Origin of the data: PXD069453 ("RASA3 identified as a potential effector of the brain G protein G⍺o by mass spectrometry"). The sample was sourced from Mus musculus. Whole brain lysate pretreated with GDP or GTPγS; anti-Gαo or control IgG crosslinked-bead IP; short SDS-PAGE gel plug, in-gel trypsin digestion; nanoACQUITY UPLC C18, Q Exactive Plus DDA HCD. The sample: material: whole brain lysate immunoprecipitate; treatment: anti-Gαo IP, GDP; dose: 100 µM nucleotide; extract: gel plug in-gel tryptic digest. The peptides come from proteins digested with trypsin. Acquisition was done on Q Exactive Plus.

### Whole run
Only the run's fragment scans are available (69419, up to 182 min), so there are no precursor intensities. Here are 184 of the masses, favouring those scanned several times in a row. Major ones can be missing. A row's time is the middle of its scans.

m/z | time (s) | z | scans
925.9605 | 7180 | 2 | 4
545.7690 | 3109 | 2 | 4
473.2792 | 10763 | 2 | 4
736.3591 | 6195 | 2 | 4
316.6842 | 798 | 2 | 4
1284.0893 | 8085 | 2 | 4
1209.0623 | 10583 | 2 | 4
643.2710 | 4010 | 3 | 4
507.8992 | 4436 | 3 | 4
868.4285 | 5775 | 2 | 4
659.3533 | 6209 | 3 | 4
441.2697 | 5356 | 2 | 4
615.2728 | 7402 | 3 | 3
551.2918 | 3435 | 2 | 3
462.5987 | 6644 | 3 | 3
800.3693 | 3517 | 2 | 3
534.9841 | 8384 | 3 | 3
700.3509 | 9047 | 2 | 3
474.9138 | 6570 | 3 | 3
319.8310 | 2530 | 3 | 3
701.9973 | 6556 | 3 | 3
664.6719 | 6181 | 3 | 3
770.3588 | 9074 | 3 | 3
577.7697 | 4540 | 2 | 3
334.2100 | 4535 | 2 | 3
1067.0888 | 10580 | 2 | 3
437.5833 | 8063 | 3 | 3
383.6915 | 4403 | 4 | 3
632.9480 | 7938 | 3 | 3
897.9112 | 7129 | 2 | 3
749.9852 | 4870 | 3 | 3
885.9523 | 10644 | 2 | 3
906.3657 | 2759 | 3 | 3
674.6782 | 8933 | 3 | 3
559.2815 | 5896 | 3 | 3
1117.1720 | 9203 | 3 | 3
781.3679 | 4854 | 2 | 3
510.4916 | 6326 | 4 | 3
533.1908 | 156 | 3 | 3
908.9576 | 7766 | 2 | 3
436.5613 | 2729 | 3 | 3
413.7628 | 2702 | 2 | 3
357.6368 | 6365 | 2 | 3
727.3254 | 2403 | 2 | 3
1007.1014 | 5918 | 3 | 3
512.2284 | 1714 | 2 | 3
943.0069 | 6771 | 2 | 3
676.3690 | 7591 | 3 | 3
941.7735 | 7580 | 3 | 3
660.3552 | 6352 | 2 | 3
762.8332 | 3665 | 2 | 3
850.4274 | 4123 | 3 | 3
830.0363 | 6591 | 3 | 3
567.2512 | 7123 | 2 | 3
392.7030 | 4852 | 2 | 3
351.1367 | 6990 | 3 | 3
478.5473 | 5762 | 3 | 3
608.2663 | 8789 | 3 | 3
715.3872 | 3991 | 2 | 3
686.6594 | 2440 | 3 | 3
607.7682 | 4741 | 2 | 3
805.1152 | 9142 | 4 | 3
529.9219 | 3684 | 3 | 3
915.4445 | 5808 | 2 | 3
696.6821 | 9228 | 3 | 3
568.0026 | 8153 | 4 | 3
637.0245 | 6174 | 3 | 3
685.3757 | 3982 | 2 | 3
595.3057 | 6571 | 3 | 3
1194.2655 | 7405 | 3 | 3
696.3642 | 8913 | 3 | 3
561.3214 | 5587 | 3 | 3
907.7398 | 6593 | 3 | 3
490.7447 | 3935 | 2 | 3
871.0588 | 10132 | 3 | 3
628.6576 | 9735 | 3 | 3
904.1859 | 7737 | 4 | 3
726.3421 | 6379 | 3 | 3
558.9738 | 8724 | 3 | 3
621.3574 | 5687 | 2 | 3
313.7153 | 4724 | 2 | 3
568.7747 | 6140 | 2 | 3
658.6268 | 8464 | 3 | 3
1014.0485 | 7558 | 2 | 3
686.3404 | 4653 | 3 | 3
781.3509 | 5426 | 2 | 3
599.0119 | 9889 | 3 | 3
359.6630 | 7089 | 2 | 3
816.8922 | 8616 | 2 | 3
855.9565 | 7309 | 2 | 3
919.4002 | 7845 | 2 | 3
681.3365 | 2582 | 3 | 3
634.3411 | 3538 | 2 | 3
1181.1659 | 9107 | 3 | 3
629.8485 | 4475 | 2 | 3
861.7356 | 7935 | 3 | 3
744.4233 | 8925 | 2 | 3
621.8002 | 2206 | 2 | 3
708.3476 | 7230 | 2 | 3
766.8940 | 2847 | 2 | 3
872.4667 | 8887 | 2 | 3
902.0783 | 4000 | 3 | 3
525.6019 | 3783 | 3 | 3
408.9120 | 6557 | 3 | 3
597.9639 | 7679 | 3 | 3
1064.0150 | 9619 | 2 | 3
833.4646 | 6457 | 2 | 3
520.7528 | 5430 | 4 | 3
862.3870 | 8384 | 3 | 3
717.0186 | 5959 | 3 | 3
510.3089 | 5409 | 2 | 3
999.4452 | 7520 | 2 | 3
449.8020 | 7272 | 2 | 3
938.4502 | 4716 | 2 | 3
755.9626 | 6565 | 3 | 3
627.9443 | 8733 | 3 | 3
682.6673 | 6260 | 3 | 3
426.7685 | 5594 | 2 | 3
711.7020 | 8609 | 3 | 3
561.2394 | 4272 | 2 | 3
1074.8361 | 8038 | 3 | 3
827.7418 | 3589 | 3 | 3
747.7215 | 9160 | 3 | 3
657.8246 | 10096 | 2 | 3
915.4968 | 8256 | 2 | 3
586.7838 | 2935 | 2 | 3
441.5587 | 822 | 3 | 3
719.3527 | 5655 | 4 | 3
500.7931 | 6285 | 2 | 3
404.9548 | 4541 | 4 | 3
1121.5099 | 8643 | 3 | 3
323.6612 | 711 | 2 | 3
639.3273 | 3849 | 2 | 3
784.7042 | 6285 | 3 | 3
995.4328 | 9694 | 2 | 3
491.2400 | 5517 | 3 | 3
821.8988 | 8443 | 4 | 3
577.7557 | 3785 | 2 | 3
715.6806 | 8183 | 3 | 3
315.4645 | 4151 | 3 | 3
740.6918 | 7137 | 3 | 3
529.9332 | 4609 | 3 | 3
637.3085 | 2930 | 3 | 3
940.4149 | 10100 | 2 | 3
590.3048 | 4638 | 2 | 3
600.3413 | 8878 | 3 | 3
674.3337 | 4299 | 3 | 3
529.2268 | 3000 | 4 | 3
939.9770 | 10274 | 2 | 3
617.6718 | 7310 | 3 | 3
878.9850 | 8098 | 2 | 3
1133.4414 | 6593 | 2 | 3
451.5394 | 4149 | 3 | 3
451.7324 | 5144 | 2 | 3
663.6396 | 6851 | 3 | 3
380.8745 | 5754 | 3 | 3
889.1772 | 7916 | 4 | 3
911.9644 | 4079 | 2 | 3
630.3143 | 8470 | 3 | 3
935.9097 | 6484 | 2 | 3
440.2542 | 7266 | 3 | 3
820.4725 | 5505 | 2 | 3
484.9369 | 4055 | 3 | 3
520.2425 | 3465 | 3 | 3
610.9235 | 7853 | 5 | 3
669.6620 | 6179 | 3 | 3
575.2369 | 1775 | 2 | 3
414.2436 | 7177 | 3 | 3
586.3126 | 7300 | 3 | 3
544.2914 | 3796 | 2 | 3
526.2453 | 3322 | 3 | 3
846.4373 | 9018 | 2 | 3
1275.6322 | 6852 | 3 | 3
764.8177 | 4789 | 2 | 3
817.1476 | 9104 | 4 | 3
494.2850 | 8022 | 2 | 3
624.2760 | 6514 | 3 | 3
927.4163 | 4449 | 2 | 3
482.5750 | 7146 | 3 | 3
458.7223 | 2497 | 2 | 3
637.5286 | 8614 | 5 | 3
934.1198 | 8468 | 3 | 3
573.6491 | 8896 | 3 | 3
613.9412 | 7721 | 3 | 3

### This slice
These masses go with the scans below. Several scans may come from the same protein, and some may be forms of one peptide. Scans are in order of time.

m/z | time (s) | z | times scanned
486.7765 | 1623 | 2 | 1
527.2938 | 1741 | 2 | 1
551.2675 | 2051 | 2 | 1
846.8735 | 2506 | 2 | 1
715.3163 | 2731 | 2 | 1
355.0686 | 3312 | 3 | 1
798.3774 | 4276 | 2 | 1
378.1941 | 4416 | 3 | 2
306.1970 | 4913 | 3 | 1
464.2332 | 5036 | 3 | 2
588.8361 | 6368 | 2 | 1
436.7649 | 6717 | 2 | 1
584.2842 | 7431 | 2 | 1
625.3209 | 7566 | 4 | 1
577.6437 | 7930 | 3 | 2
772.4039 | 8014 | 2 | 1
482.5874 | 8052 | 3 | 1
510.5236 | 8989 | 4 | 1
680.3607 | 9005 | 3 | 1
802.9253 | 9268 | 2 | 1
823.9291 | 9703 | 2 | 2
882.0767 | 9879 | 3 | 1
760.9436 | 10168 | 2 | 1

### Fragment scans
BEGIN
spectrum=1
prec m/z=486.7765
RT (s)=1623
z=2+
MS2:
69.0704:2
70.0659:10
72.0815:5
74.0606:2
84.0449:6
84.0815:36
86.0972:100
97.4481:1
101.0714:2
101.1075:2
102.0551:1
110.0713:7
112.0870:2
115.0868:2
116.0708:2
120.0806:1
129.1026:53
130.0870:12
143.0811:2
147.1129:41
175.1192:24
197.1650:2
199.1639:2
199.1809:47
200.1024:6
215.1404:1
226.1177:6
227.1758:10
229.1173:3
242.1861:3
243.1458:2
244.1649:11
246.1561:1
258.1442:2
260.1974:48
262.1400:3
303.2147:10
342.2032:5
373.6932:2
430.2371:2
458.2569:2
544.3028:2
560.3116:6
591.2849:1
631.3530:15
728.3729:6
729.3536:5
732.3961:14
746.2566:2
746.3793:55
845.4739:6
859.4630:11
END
Ranking:
  IIDAQEKR, 99%
Protein: RAS protein activator like 2 (Rasal2, E9PW37)
Peak labels: 84.0449 imm(E-H2O), 84.0815 imm(K-NH3), 86.0972 imm(L/I), 101.0714 imm(Q), 101.1075 imm(K), 102.0551 imm(E), 112.0870 imm(R-NH3), 175.1192 y1, 199.1809 a2, 200.1024 int. AQ, 227.1758 b2, 229.1173 int. ID, 258.1442 int. EK, 303.2147 y2, 342.2032 b3, 373.6932 y6^2, 430.2371 y7^2, 560.3116 y4, 631.3530 y5, 728.3729 y6-H2O, 729.3536 y6-NH3, 746.3793 y6, 859.4630 y7

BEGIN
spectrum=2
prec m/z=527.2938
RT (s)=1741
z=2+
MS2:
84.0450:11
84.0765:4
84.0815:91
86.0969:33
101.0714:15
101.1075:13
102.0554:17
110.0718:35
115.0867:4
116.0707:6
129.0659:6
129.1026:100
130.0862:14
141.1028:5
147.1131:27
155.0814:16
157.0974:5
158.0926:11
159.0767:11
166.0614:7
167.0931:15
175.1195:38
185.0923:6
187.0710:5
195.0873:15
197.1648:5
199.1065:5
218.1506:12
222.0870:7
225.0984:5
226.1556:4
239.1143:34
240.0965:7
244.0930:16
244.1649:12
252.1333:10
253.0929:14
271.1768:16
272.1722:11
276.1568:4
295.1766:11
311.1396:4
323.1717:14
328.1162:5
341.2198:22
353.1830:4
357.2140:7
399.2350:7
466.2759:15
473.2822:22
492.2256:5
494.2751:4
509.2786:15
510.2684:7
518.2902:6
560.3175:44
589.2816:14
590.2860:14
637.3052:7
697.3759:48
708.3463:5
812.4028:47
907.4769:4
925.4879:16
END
Ranking:
  KLDHSGLGAR, 99%
Protein: RAS protein activator like 2 (Rasal2, E9PW37)
Peak labels: 84.0815 imm(K-NH3), 86.0969 imm(L/I), 101.1075 a1, 110.0718 imm(H), 158.0926 y1-NH3, 175.1195 y1, 357.2140 b3, 399.2350 y4-NH3, 466.2759 a4, 473.2822 y5, 494.2751 b4, 518.2902 prec-H2O^2, 560.3175 y6, 697.3759 y7, 812.4028 y8, 907.4769 y9-H2O, 925.4879 y9

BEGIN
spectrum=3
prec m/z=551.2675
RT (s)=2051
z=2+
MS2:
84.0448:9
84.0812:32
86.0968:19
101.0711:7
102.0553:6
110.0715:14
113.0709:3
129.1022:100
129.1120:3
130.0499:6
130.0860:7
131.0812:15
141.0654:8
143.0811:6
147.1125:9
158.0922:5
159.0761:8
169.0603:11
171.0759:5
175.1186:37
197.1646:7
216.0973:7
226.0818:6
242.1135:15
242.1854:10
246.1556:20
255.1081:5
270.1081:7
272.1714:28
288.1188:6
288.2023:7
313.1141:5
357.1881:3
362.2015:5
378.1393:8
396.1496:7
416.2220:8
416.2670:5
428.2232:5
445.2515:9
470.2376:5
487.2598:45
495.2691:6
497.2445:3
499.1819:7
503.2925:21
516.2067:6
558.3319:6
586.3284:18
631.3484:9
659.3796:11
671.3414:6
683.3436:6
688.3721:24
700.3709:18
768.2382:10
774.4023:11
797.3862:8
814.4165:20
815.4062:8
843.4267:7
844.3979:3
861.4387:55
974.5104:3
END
Ranking:
  [-17.0265]-QNSTGQSQIR, 99%
Protein: RAS protein activator like 2 (Rasal2, E9PW37)
Peak labels: 84.0448 a1, 86.0968 imm(L/I), 101.0711 imm(Q), 129.1120 imm(R), 158.0922 y1-NH3, 175.1186 y1, 226.0818 b2, 288.2023 y2, 313.1141 b3, 396.1496 b4-H2O, 503.2925 y4, 631.3484 y5, 671.3414 y6-NH3, 688.3721 y6

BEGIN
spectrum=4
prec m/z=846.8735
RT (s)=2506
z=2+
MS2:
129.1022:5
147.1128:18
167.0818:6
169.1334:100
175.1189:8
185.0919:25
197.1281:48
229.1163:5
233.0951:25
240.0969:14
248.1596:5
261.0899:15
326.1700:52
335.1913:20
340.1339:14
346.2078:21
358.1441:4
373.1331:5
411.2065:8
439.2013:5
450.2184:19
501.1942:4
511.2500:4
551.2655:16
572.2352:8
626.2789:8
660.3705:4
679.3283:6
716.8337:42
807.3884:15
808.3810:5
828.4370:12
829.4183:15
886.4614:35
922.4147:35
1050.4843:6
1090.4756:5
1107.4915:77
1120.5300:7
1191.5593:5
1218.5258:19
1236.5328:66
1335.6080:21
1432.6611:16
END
Ranking:
  EMPVEGQDQQTDSTK, 99%
Protein: RAS protein activator like 2 (Rasal2, E9PW37)
Peak labels: 129.1022 y1-H2O, 147.1128 y1, 169.1334 int. PV-CO, 197.1281 int. PV, 229.1163 int. VE, 233.0951 a2, 248.1596 y2, 261.0899 b2, 326.1700 int. PVE, 335.1913 y3, 340.1339 b3-H2O, 358.1441 b3, 439.2013 b4-H2O, 450.2184 y4, 511.2500 int. PVEGQ, 551.2655 y5, 626.2789 int. PVEGQD, 679.3283 y6, 716.8337 y13^2, 807.3884 y7, 922.4147 y8, 1050.4843 y9, 1090.4756 y10-NH3, 1107.4915 y10, 1218.5258 y11-H2O, 1236.5328 y11, 1335.6080 y12, 1432.6611 y13

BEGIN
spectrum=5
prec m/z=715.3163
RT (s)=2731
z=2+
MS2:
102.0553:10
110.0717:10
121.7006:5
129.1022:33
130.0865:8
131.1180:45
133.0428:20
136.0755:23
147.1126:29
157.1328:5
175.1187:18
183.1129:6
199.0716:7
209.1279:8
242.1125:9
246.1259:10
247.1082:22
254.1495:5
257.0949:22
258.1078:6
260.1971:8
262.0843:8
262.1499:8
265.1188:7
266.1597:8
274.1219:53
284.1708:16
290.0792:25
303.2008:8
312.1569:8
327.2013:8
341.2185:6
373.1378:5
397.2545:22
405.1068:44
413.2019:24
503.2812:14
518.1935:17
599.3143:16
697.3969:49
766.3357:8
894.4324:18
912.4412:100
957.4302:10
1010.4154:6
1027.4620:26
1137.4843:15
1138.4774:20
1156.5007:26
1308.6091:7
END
Ranking:
  IC[+57.0215]EDPTDSDLHK, 99%
Protein: RAS protein activator like 2 (Rasal2, E9PW37)
Peak labels: 102.0553 imm(E), 110.0717 imm(H), 129.1022 y1-H2O, 130.0865 y1-NH3, 133.0428 imm(C(cam)), 147.1126 y1, 246.1259 a2, 266.1597 y2-H2O, 274.1219 b2, 284.1708 y2, 397.2545 y3, 405.1068 int. C[+57.0215]ED, 518.1935 b4, 599.3143 y5, 894.4324 y8-H2O, 912.4412 y8, 1027.4620 y9, 1156.5007 y10

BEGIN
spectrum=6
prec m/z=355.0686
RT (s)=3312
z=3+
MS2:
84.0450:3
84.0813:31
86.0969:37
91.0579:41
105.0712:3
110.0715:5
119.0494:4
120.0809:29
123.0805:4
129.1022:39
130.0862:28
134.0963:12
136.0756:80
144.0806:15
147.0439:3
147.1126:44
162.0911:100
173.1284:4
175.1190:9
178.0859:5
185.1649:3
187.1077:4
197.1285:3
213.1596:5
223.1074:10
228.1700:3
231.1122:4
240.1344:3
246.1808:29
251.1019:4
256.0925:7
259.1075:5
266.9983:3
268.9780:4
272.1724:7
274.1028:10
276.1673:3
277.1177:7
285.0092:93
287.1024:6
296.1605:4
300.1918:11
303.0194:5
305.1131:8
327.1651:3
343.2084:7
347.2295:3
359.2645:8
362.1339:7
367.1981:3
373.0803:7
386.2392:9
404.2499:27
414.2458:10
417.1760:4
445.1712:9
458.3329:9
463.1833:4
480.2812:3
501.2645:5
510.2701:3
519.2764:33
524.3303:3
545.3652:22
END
Ranking: unknown

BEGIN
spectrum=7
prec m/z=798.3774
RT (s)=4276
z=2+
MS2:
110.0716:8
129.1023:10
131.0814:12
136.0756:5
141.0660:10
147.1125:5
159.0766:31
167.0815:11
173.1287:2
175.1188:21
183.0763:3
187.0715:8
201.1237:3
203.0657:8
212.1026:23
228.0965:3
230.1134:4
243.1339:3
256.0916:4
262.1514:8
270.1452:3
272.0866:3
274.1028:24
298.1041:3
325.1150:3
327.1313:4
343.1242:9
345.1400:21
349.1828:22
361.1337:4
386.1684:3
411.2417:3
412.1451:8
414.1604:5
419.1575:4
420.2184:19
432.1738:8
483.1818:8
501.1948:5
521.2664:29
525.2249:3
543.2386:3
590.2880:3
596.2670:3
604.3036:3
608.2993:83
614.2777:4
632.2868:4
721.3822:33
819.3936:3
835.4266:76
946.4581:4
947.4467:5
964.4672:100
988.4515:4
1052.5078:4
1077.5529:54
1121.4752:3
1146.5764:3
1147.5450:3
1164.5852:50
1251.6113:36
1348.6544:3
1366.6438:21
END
Ranking:
  ASADSSLENLSTASSR, 99%
Protein: RAS protein activator like 2 (Rasal2, E9PW37)
Peak labels: 131.0814 a2, 141.0660 b2-H2O, 159.0766 b2, 173.1287 int. SL-CO, 175.1188 y1, 187.0715 int. AD, 201.1237 int. SL, 203.0657 int. DS, 212.1026 b3-H2O, 230.1134 b3, 243.1339 int. LE, 256.0916 int. SAD-H2O, 262.1514 y2, 274.1028 int. SAD, 327.1313 b4-H2O, 345.1400 b4, 349.1828 y3, 361.1337 int. SADS, 414.1604 b5-H2O, 420.2184 y4, 432.1738 b5, 501.1948 b6-H2O, 521.2664 y5, 590.2880 y6-H2O, 608.2993 y6, 614.2777 b7-H2O, 632.2868 b7, 721.3822 y7, 835.4266 y8, 946.4581 y9-H2O, 947.4467 y9-NH3, 964.4672 y9, 988.4515 b10, 1077.5529 y10, 1146.5764 y11-H2O, 1164.5852 y11, 1251.6113 y12, 1366.6438 y13

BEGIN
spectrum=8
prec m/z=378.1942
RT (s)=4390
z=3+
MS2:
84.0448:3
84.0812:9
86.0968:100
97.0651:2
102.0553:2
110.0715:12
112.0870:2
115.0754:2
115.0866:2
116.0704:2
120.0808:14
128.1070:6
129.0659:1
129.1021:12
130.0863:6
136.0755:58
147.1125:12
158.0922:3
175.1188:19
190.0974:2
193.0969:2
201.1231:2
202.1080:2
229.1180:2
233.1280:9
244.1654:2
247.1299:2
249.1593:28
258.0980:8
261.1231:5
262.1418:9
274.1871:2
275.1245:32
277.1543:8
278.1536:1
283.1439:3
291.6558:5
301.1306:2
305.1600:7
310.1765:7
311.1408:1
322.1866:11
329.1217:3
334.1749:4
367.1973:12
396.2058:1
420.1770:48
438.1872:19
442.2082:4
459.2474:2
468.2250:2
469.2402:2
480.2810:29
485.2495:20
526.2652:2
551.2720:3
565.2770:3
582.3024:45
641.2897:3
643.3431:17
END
Ranking:
  HHYIPYFR, 99%
Protein: Actin-binding LIM protein 2 (Ablim2, E9Q4K0)
Peak labels: 86.0968 imm(L/I), 110.0715 imm(H), 112.0870 imm(R-NH3), 120.0808 imm(F), 136.0755 imm(Y), 158.0922 y1-NH3, 175.1188 y1, 233.1280 int. PY-CO, 247.1299 a2, 249.1593 int. YI-CO, 261.1231 int. PY, 275.1245 b2, 277.1543 int. YI, 283.1439 y4-NH3^2, 291.6558 y4^2, 301.1306 int. HY, 305.1600 y2-NH3, 311.1408 int. YF, 322.1866 y2, 420.1770 b3-H2O, 438.1872 b3, 468.2250 y3-NH3, 485.2495 y3, 551.2720 b4, 565.2770 y4-NH3, 582.3024 y4

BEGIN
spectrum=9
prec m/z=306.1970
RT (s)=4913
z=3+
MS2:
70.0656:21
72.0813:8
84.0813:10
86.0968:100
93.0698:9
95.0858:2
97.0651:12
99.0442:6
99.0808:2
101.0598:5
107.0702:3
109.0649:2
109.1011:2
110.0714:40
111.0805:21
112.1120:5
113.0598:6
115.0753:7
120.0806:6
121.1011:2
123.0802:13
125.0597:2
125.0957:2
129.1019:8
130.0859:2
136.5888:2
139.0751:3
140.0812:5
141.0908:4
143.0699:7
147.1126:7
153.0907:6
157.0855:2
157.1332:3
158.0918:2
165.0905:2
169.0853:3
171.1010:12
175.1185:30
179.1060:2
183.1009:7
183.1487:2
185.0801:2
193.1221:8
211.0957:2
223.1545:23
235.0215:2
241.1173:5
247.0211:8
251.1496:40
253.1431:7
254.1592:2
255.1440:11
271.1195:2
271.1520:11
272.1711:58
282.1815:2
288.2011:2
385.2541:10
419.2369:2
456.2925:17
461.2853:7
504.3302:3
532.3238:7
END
Ranking:
  HIPLALPR, 98%
Protein: RAS protein activator like 2 (Rasal2, E9PW37)
Peak labels: 70.0656 imm(P), 86.0968 imm(L/I), 110.0714 imm(H), 136.5888 y2^2, 158.0918 y1-NH3, 175.1185 y1, 223.1545 a2, 251.1496 b2, 254.1592 y2-H2O, 255.1440 y2-NH3, 272.1711 y2, 282.1815 int. PLA, 385.2541 y3, 456.2925 y4, 461.2853 b4, 504.3302 a5, 532.3238 b5

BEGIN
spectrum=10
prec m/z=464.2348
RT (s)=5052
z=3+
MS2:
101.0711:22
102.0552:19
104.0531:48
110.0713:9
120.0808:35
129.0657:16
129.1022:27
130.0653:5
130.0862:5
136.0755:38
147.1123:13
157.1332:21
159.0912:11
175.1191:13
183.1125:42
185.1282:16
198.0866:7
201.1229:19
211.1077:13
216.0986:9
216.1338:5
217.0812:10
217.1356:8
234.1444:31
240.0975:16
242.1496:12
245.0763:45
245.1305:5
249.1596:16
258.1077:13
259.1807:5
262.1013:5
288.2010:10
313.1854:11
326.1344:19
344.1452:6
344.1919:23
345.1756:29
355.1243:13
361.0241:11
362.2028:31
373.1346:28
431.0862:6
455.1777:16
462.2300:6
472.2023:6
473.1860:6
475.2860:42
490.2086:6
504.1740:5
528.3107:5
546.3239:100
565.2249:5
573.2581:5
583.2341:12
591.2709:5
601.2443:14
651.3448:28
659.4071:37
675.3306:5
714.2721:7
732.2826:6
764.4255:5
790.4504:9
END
Ranking:
  EVDEQMLAIQSK, 99%
Protein: Tubulin beta-3 chain (Tubb3, Q9ERD7)
Peak labels: 101.0711 imm(Q), 102.0552 a1, 104.0531 imm(M), 129.1022 y1-H2O, 130.0862 y1-NH3, 147.1123 y1, 157.1332 int. LA-CO, 185.1282 int. LA, 198.0866 int. QS-H2O, 201.1229 a2, 211.1077 b2-H2O, 216.0986 int. QS, 216.1338 y2-H2O, 217.0812 int. DE-CO, 217.1356 int. ML-CO, 234.1444 y2, 240.0975 int. EQ-H2O, 242.1496 int. IQ, 245.0763 int. DE, 245.1305 int. ML, 258.1077 int. EQ, 313.1854 int. AIQ, 326.1344 b3-H2O, 344.1452 b3, 344.1919 y3-H2O, 345.1756 y3-NH3, 355.1243 int. DEQ-H2O, 362.2028 y3, 373.1346 int. DEQ, 455.1777 b4-H2O, 472.2023 int. VDEQ, 473.1860 b4, 475.2860 y4, 504.1740 int. DEQM, 528.3107 y5-H2O, 546.3239 y5, 583.2341 b5-H2O, 601.2443 b5, 659.4071 y6, 714.2721 b6-H2O, 732.2826 b6, 790.4504 y7

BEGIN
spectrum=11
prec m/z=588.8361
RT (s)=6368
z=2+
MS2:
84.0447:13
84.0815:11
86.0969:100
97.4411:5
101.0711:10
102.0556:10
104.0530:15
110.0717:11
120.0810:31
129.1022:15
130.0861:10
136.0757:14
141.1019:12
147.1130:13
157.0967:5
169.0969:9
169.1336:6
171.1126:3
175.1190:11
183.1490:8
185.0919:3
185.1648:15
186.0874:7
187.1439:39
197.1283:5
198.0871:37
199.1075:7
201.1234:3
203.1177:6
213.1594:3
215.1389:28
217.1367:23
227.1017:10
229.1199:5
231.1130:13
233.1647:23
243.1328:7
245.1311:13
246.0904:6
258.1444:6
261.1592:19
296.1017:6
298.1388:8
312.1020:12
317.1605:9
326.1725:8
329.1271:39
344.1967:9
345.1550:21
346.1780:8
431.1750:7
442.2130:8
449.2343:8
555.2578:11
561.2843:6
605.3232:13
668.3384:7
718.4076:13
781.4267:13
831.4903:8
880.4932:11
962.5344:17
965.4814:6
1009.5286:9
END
Ranking:
  TIMLLGVSSQK, 99%
Protein: RAS guanyl-releasing protein 1 (Rasgrp1, Q9Z1S3)
Peak labels: 84.0447 imm(Q-NH3), 84.0815 imm(K-NH3), 86.0969 imm(L/I), 101.0711 imm(Q), 104.0530 imm(M), 129.1022 y1-H2O, 130.0861 y1-NH3, 147.1130 y1, 187.1439 a2, 197.1283 b2-H2O, 215.1389 b2, 258.1444 y2-NH3, 346.1780 b3, 449.2343 y4, 605.3232 y6, 718.4076 y7, 831.4903 y8, 962.5344 y9

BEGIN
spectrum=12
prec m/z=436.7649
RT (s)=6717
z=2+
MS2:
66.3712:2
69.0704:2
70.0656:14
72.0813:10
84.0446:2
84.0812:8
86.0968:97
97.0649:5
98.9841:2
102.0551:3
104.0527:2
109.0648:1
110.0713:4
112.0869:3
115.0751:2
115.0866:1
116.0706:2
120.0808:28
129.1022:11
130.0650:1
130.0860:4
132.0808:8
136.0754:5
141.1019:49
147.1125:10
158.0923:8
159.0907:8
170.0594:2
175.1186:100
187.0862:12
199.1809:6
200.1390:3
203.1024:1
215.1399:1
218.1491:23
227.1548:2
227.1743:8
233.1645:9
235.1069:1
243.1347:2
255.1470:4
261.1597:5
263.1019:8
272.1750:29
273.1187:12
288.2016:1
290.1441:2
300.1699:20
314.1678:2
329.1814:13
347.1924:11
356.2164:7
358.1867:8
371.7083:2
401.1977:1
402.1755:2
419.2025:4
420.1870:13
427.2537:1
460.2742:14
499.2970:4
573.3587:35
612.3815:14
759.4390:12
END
Ranking:
  LWIIEAK, 99%
Protein: RAS protein activator like 2 (Rasal2, E9PW37)
Peak labels: 84.0446 imm(E-H2O), 84.0812 imm(K-NH3), 86.0968 imm(L/I), 102.0551 imm(E), 129.1022 y1-H2O, 130.0860 y1-NH3, 147.1125 y1, 159.0907 imm(W), 199.1809 int. II-CO, 200.1390 y2-H2O, 215.1399 int. IE-CO, 218.1491 y2, 227.1743 int. II, 243.1347 int. IE, 272.1750 a2, 300.1699 b2, 314.1678 int. IEA, 329.1814 y3-H2O, 347.1924 y3, 356.2164 int. IIE, 371.7083 y6-NH3^2, 427.2537 int. IIEA, 460.2742 y4, 573.3587 y5, 759.4390 y6

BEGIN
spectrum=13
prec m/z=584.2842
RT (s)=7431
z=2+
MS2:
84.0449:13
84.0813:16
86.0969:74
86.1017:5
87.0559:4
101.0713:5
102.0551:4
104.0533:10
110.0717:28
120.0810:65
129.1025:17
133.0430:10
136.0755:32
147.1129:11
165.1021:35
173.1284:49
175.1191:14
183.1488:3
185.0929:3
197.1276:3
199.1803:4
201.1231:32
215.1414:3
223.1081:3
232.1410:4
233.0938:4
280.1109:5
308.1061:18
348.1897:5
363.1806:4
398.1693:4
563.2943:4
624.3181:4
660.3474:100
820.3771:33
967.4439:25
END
Ranking:
  SLFC[+57.0215]PLSMGR, 99%
Protein: SH2 domain-containing protein 5 (Sh2d5, Q8JZW5)
Peak labels: 86.0969 imm(L/I), 104.0533 imm(M), 120.0810 imm(F), 133.0430 imm(C(cam)), 173.1284 a2, 175.1191 y1, 201.1231 b2, 232.1410 y2, 280.1109 int. FC[+57.0215]-CO, 308.1061 int. FC[+57.0215], 348.1897 b3, 363.1806 y3, 563.2943 y5, 660.3474 y6, 820.3771 y7, 967.4439 y8

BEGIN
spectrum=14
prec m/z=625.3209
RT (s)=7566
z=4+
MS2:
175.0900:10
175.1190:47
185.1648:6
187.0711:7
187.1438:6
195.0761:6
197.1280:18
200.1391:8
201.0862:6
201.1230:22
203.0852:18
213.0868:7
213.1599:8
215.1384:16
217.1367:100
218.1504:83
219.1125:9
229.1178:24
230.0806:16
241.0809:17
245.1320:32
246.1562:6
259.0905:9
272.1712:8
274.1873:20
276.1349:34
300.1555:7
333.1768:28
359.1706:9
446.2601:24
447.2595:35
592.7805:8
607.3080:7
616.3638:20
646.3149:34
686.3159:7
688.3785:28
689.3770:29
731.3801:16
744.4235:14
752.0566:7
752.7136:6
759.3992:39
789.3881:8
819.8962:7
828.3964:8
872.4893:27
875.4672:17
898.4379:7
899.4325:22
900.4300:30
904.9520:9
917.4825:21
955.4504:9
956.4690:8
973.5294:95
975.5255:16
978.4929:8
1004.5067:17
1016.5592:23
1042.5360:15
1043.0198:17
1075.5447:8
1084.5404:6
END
Ranking:
  LMAVEEELKKDHAEMQAVIDAK, 90%
Protein: RAS protein activator like 2 (Rasal2, E9PW37)
Peak labels: 200.1391 y2-H2O, 201.1230 y2-NH3, 217.1367 a2, 218.1504 y2, 245.1320 b2, 300.1555 int. AVE, 333.1768 y3, 446.2601 y4, 616.3638 y6, 744.4235 y7, 752.0566 y20^3, 875.4672 y8, 1004.5067 y9, 1075.5447 y10

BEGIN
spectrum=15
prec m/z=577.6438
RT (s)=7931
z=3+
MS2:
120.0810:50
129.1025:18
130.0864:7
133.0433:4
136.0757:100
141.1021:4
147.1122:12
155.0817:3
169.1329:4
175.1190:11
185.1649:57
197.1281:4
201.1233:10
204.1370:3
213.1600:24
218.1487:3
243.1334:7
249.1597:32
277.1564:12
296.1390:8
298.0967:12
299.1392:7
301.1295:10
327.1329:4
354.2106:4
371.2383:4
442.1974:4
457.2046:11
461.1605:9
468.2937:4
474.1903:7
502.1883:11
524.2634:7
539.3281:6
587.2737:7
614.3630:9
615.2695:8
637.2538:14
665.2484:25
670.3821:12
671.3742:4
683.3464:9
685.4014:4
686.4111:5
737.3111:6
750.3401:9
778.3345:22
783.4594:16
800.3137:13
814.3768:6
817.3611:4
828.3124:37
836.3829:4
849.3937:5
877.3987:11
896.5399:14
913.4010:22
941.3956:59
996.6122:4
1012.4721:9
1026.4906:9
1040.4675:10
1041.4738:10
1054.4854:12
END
Ranking:
  IYSGEGEVLLMAHALK, 90%
Protein: SH2 domain-containing protein 5 (Sh2d5, Q8JZW5)
Peak labels: 129.1025 y1-H2O, 130.0864 y1-NH3, 136.0757 imm(Y), 147.1122 y1, 249.1597 a2, 277.1564 b2, 468.2937 y4, 539.3281 y5, 670.3821 y6, 783.4594 y7, 817.3611 b8-H2O, 896.5399 y8

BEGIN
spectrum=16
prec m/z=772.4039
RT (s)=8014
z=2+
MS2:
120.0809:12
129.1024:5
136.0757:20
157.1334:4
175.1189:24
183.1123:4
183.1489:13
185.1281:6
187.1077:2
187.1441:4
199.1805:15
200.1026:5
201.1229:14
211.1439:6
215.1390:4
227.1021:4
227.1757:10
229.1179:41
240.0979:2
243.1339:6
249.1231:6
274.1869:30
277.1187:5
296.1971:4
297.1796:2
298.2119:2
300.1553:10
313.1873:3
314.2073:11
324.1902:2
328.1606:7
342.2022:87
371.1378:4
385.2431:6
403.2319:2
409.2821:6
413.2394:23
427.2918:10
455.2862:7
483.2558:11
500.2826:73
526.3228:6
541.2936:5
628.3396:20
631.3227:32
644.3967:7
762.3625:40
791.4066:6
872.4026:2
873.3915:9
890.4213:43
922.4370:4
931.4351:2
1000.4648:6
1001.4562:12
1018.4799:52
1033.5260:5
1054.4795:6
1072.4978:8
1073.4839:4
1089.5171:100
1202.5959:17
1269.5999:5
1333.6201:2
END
Ranking:
  LDLIAQQMMPEVR, 99%
Protein: V-type proton ATPase subunit E 1 (Atp6v1e1, P50518)
Peak labels: 157.1334 int. IA-CO, 175.1189 y1, 185.1281 int. IA, 199.1805 int. LI-CO, 200.1026 int. AQ, 201.1229 a2, 227.1021 int. PE, 227.1757 int. LI, 229.1179 b2, 274.1869 y2, 298.2119 int. LIA, 313.1873 int. IAQ, 314.2073 a3, 324.1902 b3-H2O, 328.1606 int. AQQ, 342.2022 b3, 403.2319 y3, 413.2394 int. DLIA, 427.2918 a4, 455.2862 b4, 483.2558 y4-NH3, 500.2826 y4, 526.3228 b5, 631.3227 y5, 762.3625 y6, 872.4026 y7-H2O, 873.3915 y7-NH3, 890.4213 y7, 1000.4648 y8-H2O, 1001.4562 y8-NH3, 1018.4799 y8, 1072.4978 y9-NH3, 1089.5171 y9, 1202.5959 y10

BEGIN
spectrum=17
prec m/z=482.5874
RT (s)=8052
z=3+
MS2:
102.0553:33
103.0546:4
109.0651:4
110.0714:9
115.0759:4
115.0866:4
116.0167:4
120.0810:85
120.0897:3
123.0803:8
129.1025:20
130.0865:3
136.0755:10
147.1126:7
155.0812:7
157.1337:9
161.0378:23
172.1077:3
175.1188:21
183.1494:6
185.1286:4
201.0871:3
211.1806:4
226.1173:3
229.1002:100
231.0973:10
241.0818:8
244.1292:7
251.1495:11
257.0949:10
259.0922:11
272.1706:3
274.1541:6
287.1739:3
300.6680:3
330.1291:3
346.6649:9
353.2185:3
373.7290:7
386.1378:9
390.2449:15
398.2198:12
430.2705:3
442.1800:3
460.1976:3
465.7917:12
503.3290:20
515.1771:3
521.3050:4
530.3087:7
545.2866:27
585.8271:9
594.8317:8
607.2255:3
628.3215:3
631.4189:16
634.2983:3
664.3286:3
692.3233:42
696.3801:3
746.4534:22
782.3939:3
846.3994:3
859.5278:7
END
Ranking: no reliable match

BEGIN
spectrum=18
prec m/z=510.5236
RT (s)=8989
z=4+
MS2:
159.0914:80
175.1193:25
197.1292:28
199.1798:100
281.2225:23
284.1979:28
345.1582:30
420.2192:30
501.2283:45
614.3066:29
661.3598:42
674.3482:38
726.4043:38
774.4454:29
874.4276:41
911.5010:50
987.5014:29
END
Ranking:
  NKEELAC[+57.0215]ALVHILQSTGR, 90%
Protein: RAS protein activator like 2 (Rasal2, E9PW37)
Peak labels: 175.1193 y1, 284.1979 int. ALV, 345.1582 int. LAC[+57.0215], 420.2192 y4, 501.2283 b4, 614.3066 b5, 661.3598 y6, 774.4454 y7, 911.5010 y8

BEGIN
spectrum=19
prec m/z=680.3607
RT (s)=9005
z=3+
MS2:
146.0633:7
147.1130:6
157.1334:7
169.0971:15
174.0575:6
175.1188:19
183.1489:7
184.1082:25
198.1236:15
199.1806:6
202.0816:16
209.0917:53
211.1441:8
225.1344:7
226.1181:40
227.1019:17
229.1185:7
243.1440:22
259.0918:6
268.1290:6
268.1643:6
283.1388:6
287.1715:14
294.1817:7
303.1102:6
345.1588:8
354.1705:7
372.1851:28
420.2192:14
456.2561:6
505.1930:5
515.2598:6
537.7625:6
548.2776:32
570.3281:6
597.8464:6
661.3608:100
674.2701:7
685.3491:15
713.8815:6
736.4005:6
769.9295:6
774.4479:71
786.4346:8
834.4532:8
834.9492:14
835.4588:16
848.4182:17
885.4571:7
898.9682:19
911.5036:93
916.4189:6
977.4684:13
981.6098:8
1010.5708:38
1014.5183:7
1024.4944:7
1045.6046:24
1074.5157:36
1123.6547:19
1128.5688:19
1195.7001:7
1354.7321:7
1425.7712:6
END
The same neutral mass as scan 18, in a different charge state and at about the same time. Recurring here: that scan's y1, y4, y6, y7 and y8.
Ranking:
  NKEELAC[+57.0215]ALVHILQSTGR, 99%
Protein: RAS protein activator like 2 (Rasal2, E9PW37)
Peak labels: 175.1188 y1, 225.1344 b2-H2O, 226.1181 b2-NH3, 243.1440 b2, 259.0918 int. EE, 303.1102 int. AC[+57.0215]A, 345.1588 int. LAC[+57.0215], 372.1851 b3, 420.2192 y4, 456.2561 y8^2, 515.2598 b9^2, 548.2776 y5, 597.8464 y11^2, 661.3608 y6, 685.3491 b6, 769.9295 y14^2, 774.4479 y7, 834.4532 y15^2, 834.9492 y15^2 M+1, 898.9682 y16^2, 911.5036 y8, 916.4189 b8, 1010.5708 y9, 1123.6547 y10, 1128.5688 b10, 1354.7321 y12, 1425.7712 y13

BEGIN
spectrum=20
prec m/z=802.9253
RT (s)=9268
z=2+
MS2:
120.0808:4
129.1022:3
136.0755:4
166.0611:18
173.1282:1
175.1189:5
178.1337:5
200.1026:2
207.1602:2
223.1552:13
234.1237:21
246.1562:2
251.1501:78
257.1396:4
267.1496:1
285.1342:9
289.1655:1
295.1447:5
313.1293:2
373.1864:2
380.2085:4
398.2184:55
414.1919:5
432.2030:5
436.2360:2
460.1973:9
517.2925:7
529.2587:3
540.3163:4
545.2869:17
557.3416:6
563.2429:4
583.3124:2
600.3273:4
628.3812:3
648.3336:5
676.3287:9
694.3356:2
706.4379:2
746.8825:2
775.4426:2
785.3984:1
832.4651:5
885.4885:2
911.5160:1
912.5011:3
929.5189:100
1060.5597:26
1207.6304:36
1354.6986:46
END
Ranking:
  LHFFMPGFAPLTAR, 99%
Protein: Tubulin beta-3 chain (Tubb3, Q9ERD7) (or a close relative)
Peak labels: 120.0808 imm(F), 175.1189 y1, 223.1552 a2, 246.1562 y2, 251.1501 b2, 257.1396 int. HF-CO, 267.1496 int. FF-CO, 285.1342 int. HF, 295.1447 int. FF, 373.1864 int. PGFA, 380.2085 b3-H2O, 398.2184 b3, 432.2030 int. HFF, 517.2925 a4, 540.3163 y5-NH3, 545.2869 b4, 557.3416 y5, 563.2429 int. HFFM, 628.3812 y6, 648.3336 a5, 676.3287 b5, 775.4426 y7, 832.4651 y8, 911.5160 y9-H2O, 912.5011 y9-NH3, 929.5189 y9, 1060.5597 y10, 1207.6304 y11, 1354.6986 y12

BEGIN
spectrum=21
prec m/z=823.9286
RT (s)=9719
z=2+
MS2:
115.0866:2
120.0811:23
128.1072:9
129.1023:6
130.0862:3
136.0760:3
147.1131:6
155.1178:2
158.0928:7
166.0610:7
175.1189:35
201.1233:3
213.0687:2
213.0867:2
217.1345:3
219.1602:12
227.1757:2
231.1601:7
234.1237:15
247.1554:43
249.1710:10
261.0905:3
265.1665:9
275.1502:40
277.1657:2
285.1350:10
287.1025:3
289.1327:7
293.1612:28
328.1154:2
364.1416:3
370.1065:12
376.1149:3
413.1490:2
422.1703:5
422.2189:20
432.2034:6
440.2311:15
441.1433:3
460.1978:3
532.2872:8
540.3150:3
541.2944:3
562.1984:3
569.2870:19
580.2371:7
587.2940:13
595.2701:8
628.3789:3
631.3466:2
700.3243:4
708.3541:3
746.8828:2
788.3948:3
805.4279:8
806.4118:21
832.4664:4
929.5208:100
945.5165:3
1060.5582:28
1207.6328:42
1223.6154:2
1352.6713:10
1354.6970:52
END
Against scan 20, the neutral mass is about 42.01 Da heavier. Recurring here: that scan's y1, y6, y8, y9, y10, y11 and y12. Moved by the same mass: that scan's b2 to 293.1612, b3 to 440.2311, b4 to 587.2940.
Ranking:
  [+42.0106]-LHFFMPGFAPLTAR, 75%
Protein: Tubulin beta-3 chain (Tubb3, Q9ERD7) (or a close relative), if the peptide is right
Peak labels: 120.0811 imm(F), 128.1072 a1, 158.0928 y1-NH3, 175.1189 y1, 265.1665 a2, 275.1502 b2-H2O, 285.1350 int. HF, 293.1612 b2, 422.2189 b3-H2O, 432.2034 int. HFF, 440.2311 b3, 540.3150 y5-NH3, 569.2870 b4-H2O, 587.2940 b4, 628.3789 y6, 700.3243 b5-H2O, 832.4664 y8, 929.5208 y9, 1060.5582 y10, 1207.6328 y11, 1354.6970 y12

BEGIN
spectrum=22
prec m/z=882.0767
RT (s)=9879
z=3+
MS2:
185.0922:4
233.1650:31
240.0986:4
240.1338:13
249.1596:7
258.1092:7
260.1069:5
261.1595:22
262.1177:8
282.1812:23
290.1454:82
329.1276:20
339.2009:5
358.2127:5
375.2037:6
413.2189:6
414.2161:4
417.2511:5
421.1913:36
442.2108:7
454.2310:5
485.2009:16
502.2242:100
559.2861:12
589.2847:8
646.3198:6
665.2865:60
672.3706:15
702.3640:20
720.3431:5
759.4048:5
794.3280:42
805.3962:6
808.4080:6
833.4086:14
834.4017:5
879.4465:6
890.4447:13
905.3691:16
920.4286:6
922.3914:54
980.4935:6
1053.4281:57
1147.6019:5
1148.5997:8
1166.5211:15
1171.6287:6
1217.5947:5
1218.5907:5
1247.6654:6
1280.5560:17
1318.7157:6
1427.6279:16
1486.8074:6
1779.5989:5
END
Ranking:
  FLC[+57.0215]PAIMSPSLFNLMQEYPDDR, 99%
Protein: RAS protein activator like 2 (Rasal2, E9PW37)
Peak labels: 185.0922 int. SP, 233.1650 a2, 240.0986 int. QE-H2O, 258.1092 int. QE, 260.1069 int. MQ, 261.1595 b2, 262.1177 int. FN, 282.1812 int. PAI, 290.1454 y2, 329.1276 int. C[+57.0215]PA, 375.2037 int. LFN, 413.2189 int. PAIM, 421.1913 b3, 442.2108 int. LC[+57.0215]PA, 485.2009 y4-NH3, 502.2242 y4, 559.2861 int. PSLFN, 589.2847 b5, 665.2865 y5, 672.3706 int. PSLFNL, 702.3640 b6, 794.3280 y6, 833.4086 b7, 905.3691 y7-NH3, 920.4286 b8, 922.3914 y7, 1053.4281 y8, 1166.5211 y9, 1217.5947 b11, 1218.5907 b11 M+1, 1280.5560 y10, 1427.6279 y11

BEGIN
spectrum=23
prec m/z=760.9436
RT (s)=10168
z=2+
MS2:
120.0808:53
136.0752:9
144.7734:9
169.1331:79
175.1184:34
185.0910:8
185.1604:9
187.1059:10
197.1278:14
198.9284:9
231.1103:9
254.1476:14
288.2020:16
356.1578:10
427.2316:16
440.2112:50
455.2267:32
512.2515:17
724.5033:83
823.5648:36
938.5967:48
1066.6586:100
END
Ranking:
  [-17.0265]-QFPVGADVPLLILR, 99%
Protein: Membrane-associated guanylate kinase, WW and PDZ domain-containing protein 3 (Magi3, Q9EQJ9)
Peak labels: 120.0808 imm(F), 169.1331 int. PV-CO, 175.1184 y1, 197.1278 int. PV, 231.1103 a2, 254.1476 int. PVG, 288.2020 y2, 356.1578 b3, 427.2316 a4, 440.2112 int. PVGAD, 455.2267 b4, 512.2515 b5, 724.5033 y6, 823.5648 y7, 938.5967 y8, 1066.6586 y10

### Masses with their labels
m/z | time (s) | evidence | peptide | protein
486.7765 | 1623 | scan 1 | IIDAQEKR | Rasal2
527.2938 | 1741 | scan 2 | KLDHSGLGAR | Rasal2
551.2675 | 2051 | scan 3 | [-17.0265]-QNSTGQSQIR | Rasal2
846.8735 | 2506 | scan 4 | EMPVEGQDQQTDSTK | Rasal2
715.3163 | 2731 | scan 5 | IC[+57.0215]EDPTDSDLHK | Rasal2
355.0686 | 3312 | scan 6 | unknown | -
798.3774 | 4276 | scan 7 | ASADSSLENLSTASSR | Rasal2
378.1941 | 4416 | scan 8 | HHYIPYFR | Ablim2
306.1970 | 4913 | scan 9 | HIPLALPR | Rasal2
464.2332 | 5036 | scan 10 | EVDEQMLAIQSK | Tubb3
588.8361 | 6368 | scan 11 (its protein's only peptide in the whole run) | TIMLLGVSSQK | Rasgrp1 (rests on one peptide)
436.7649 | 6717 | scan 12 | LWIIEAK | Rasal2
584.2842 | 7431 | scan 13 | SLFC[+57.0215]PLSMGR | Sh2d5
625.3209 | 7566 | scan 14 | LMAVEEELKKDHAEMQAVIDAK | Rasal2
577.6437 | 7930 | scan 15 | IYSGEGEVLLMAHALK | Sh2d5
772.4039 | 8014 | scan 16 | LDLIAQQMMPEVR | Atp6v1e1
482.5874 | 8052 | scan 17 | unknown | -
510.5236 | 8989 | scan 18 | NKEELAC[+57.0215]ALVHILQSTGR | Rasal2
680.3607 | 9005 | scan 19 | NKEELAC[+57.0215]ALVHILQSTGR | Rasal2
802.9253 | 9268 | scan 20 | LHFFMPGFAPLTAR | Tubb3 (or a close relative)
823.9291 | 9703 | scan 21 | [+42.0106]-LHFFMPGFAPLTAR (uncertain) | Tubb3 (or a close relative), if the peptide is right
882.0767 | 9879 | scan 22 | FLC[+57.0215]PAIMSPSLFNLMQEYPDDR | Rasal2
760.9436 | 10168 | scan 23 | [-17.0265]-QFPVGADVPLLILR | Magi3

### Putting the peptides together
- Scans 1, 2, 3, 4, 5, 7, 9, 12, 14, 18, 19 and 22: 11 peptides of RAS protein activator like 2 (Rasal2, E9PW37). These scans cover residues 110-124, 320-326, 474-491, 628-649, 796-807, 945-960, 1001-1028, 1204-1225 and 1228-1235 of its 1286 residues.
- Scans 10 and 20: 2 peptides of Tubulin beta-3 chain (Tubb3, Q9ERD7). These scans cover residues 263-276 and 325-336 of its 450 residues. 1 of the peptides could also come from a close relative. Scan 21 may belong here too.
- Scans 13 and 15: 2 peptides of SH2 domain-containing protein 5 (Sh2d5, Q8JZW5). These scans cover residues 75-90 and 384-393 of its 429 residues.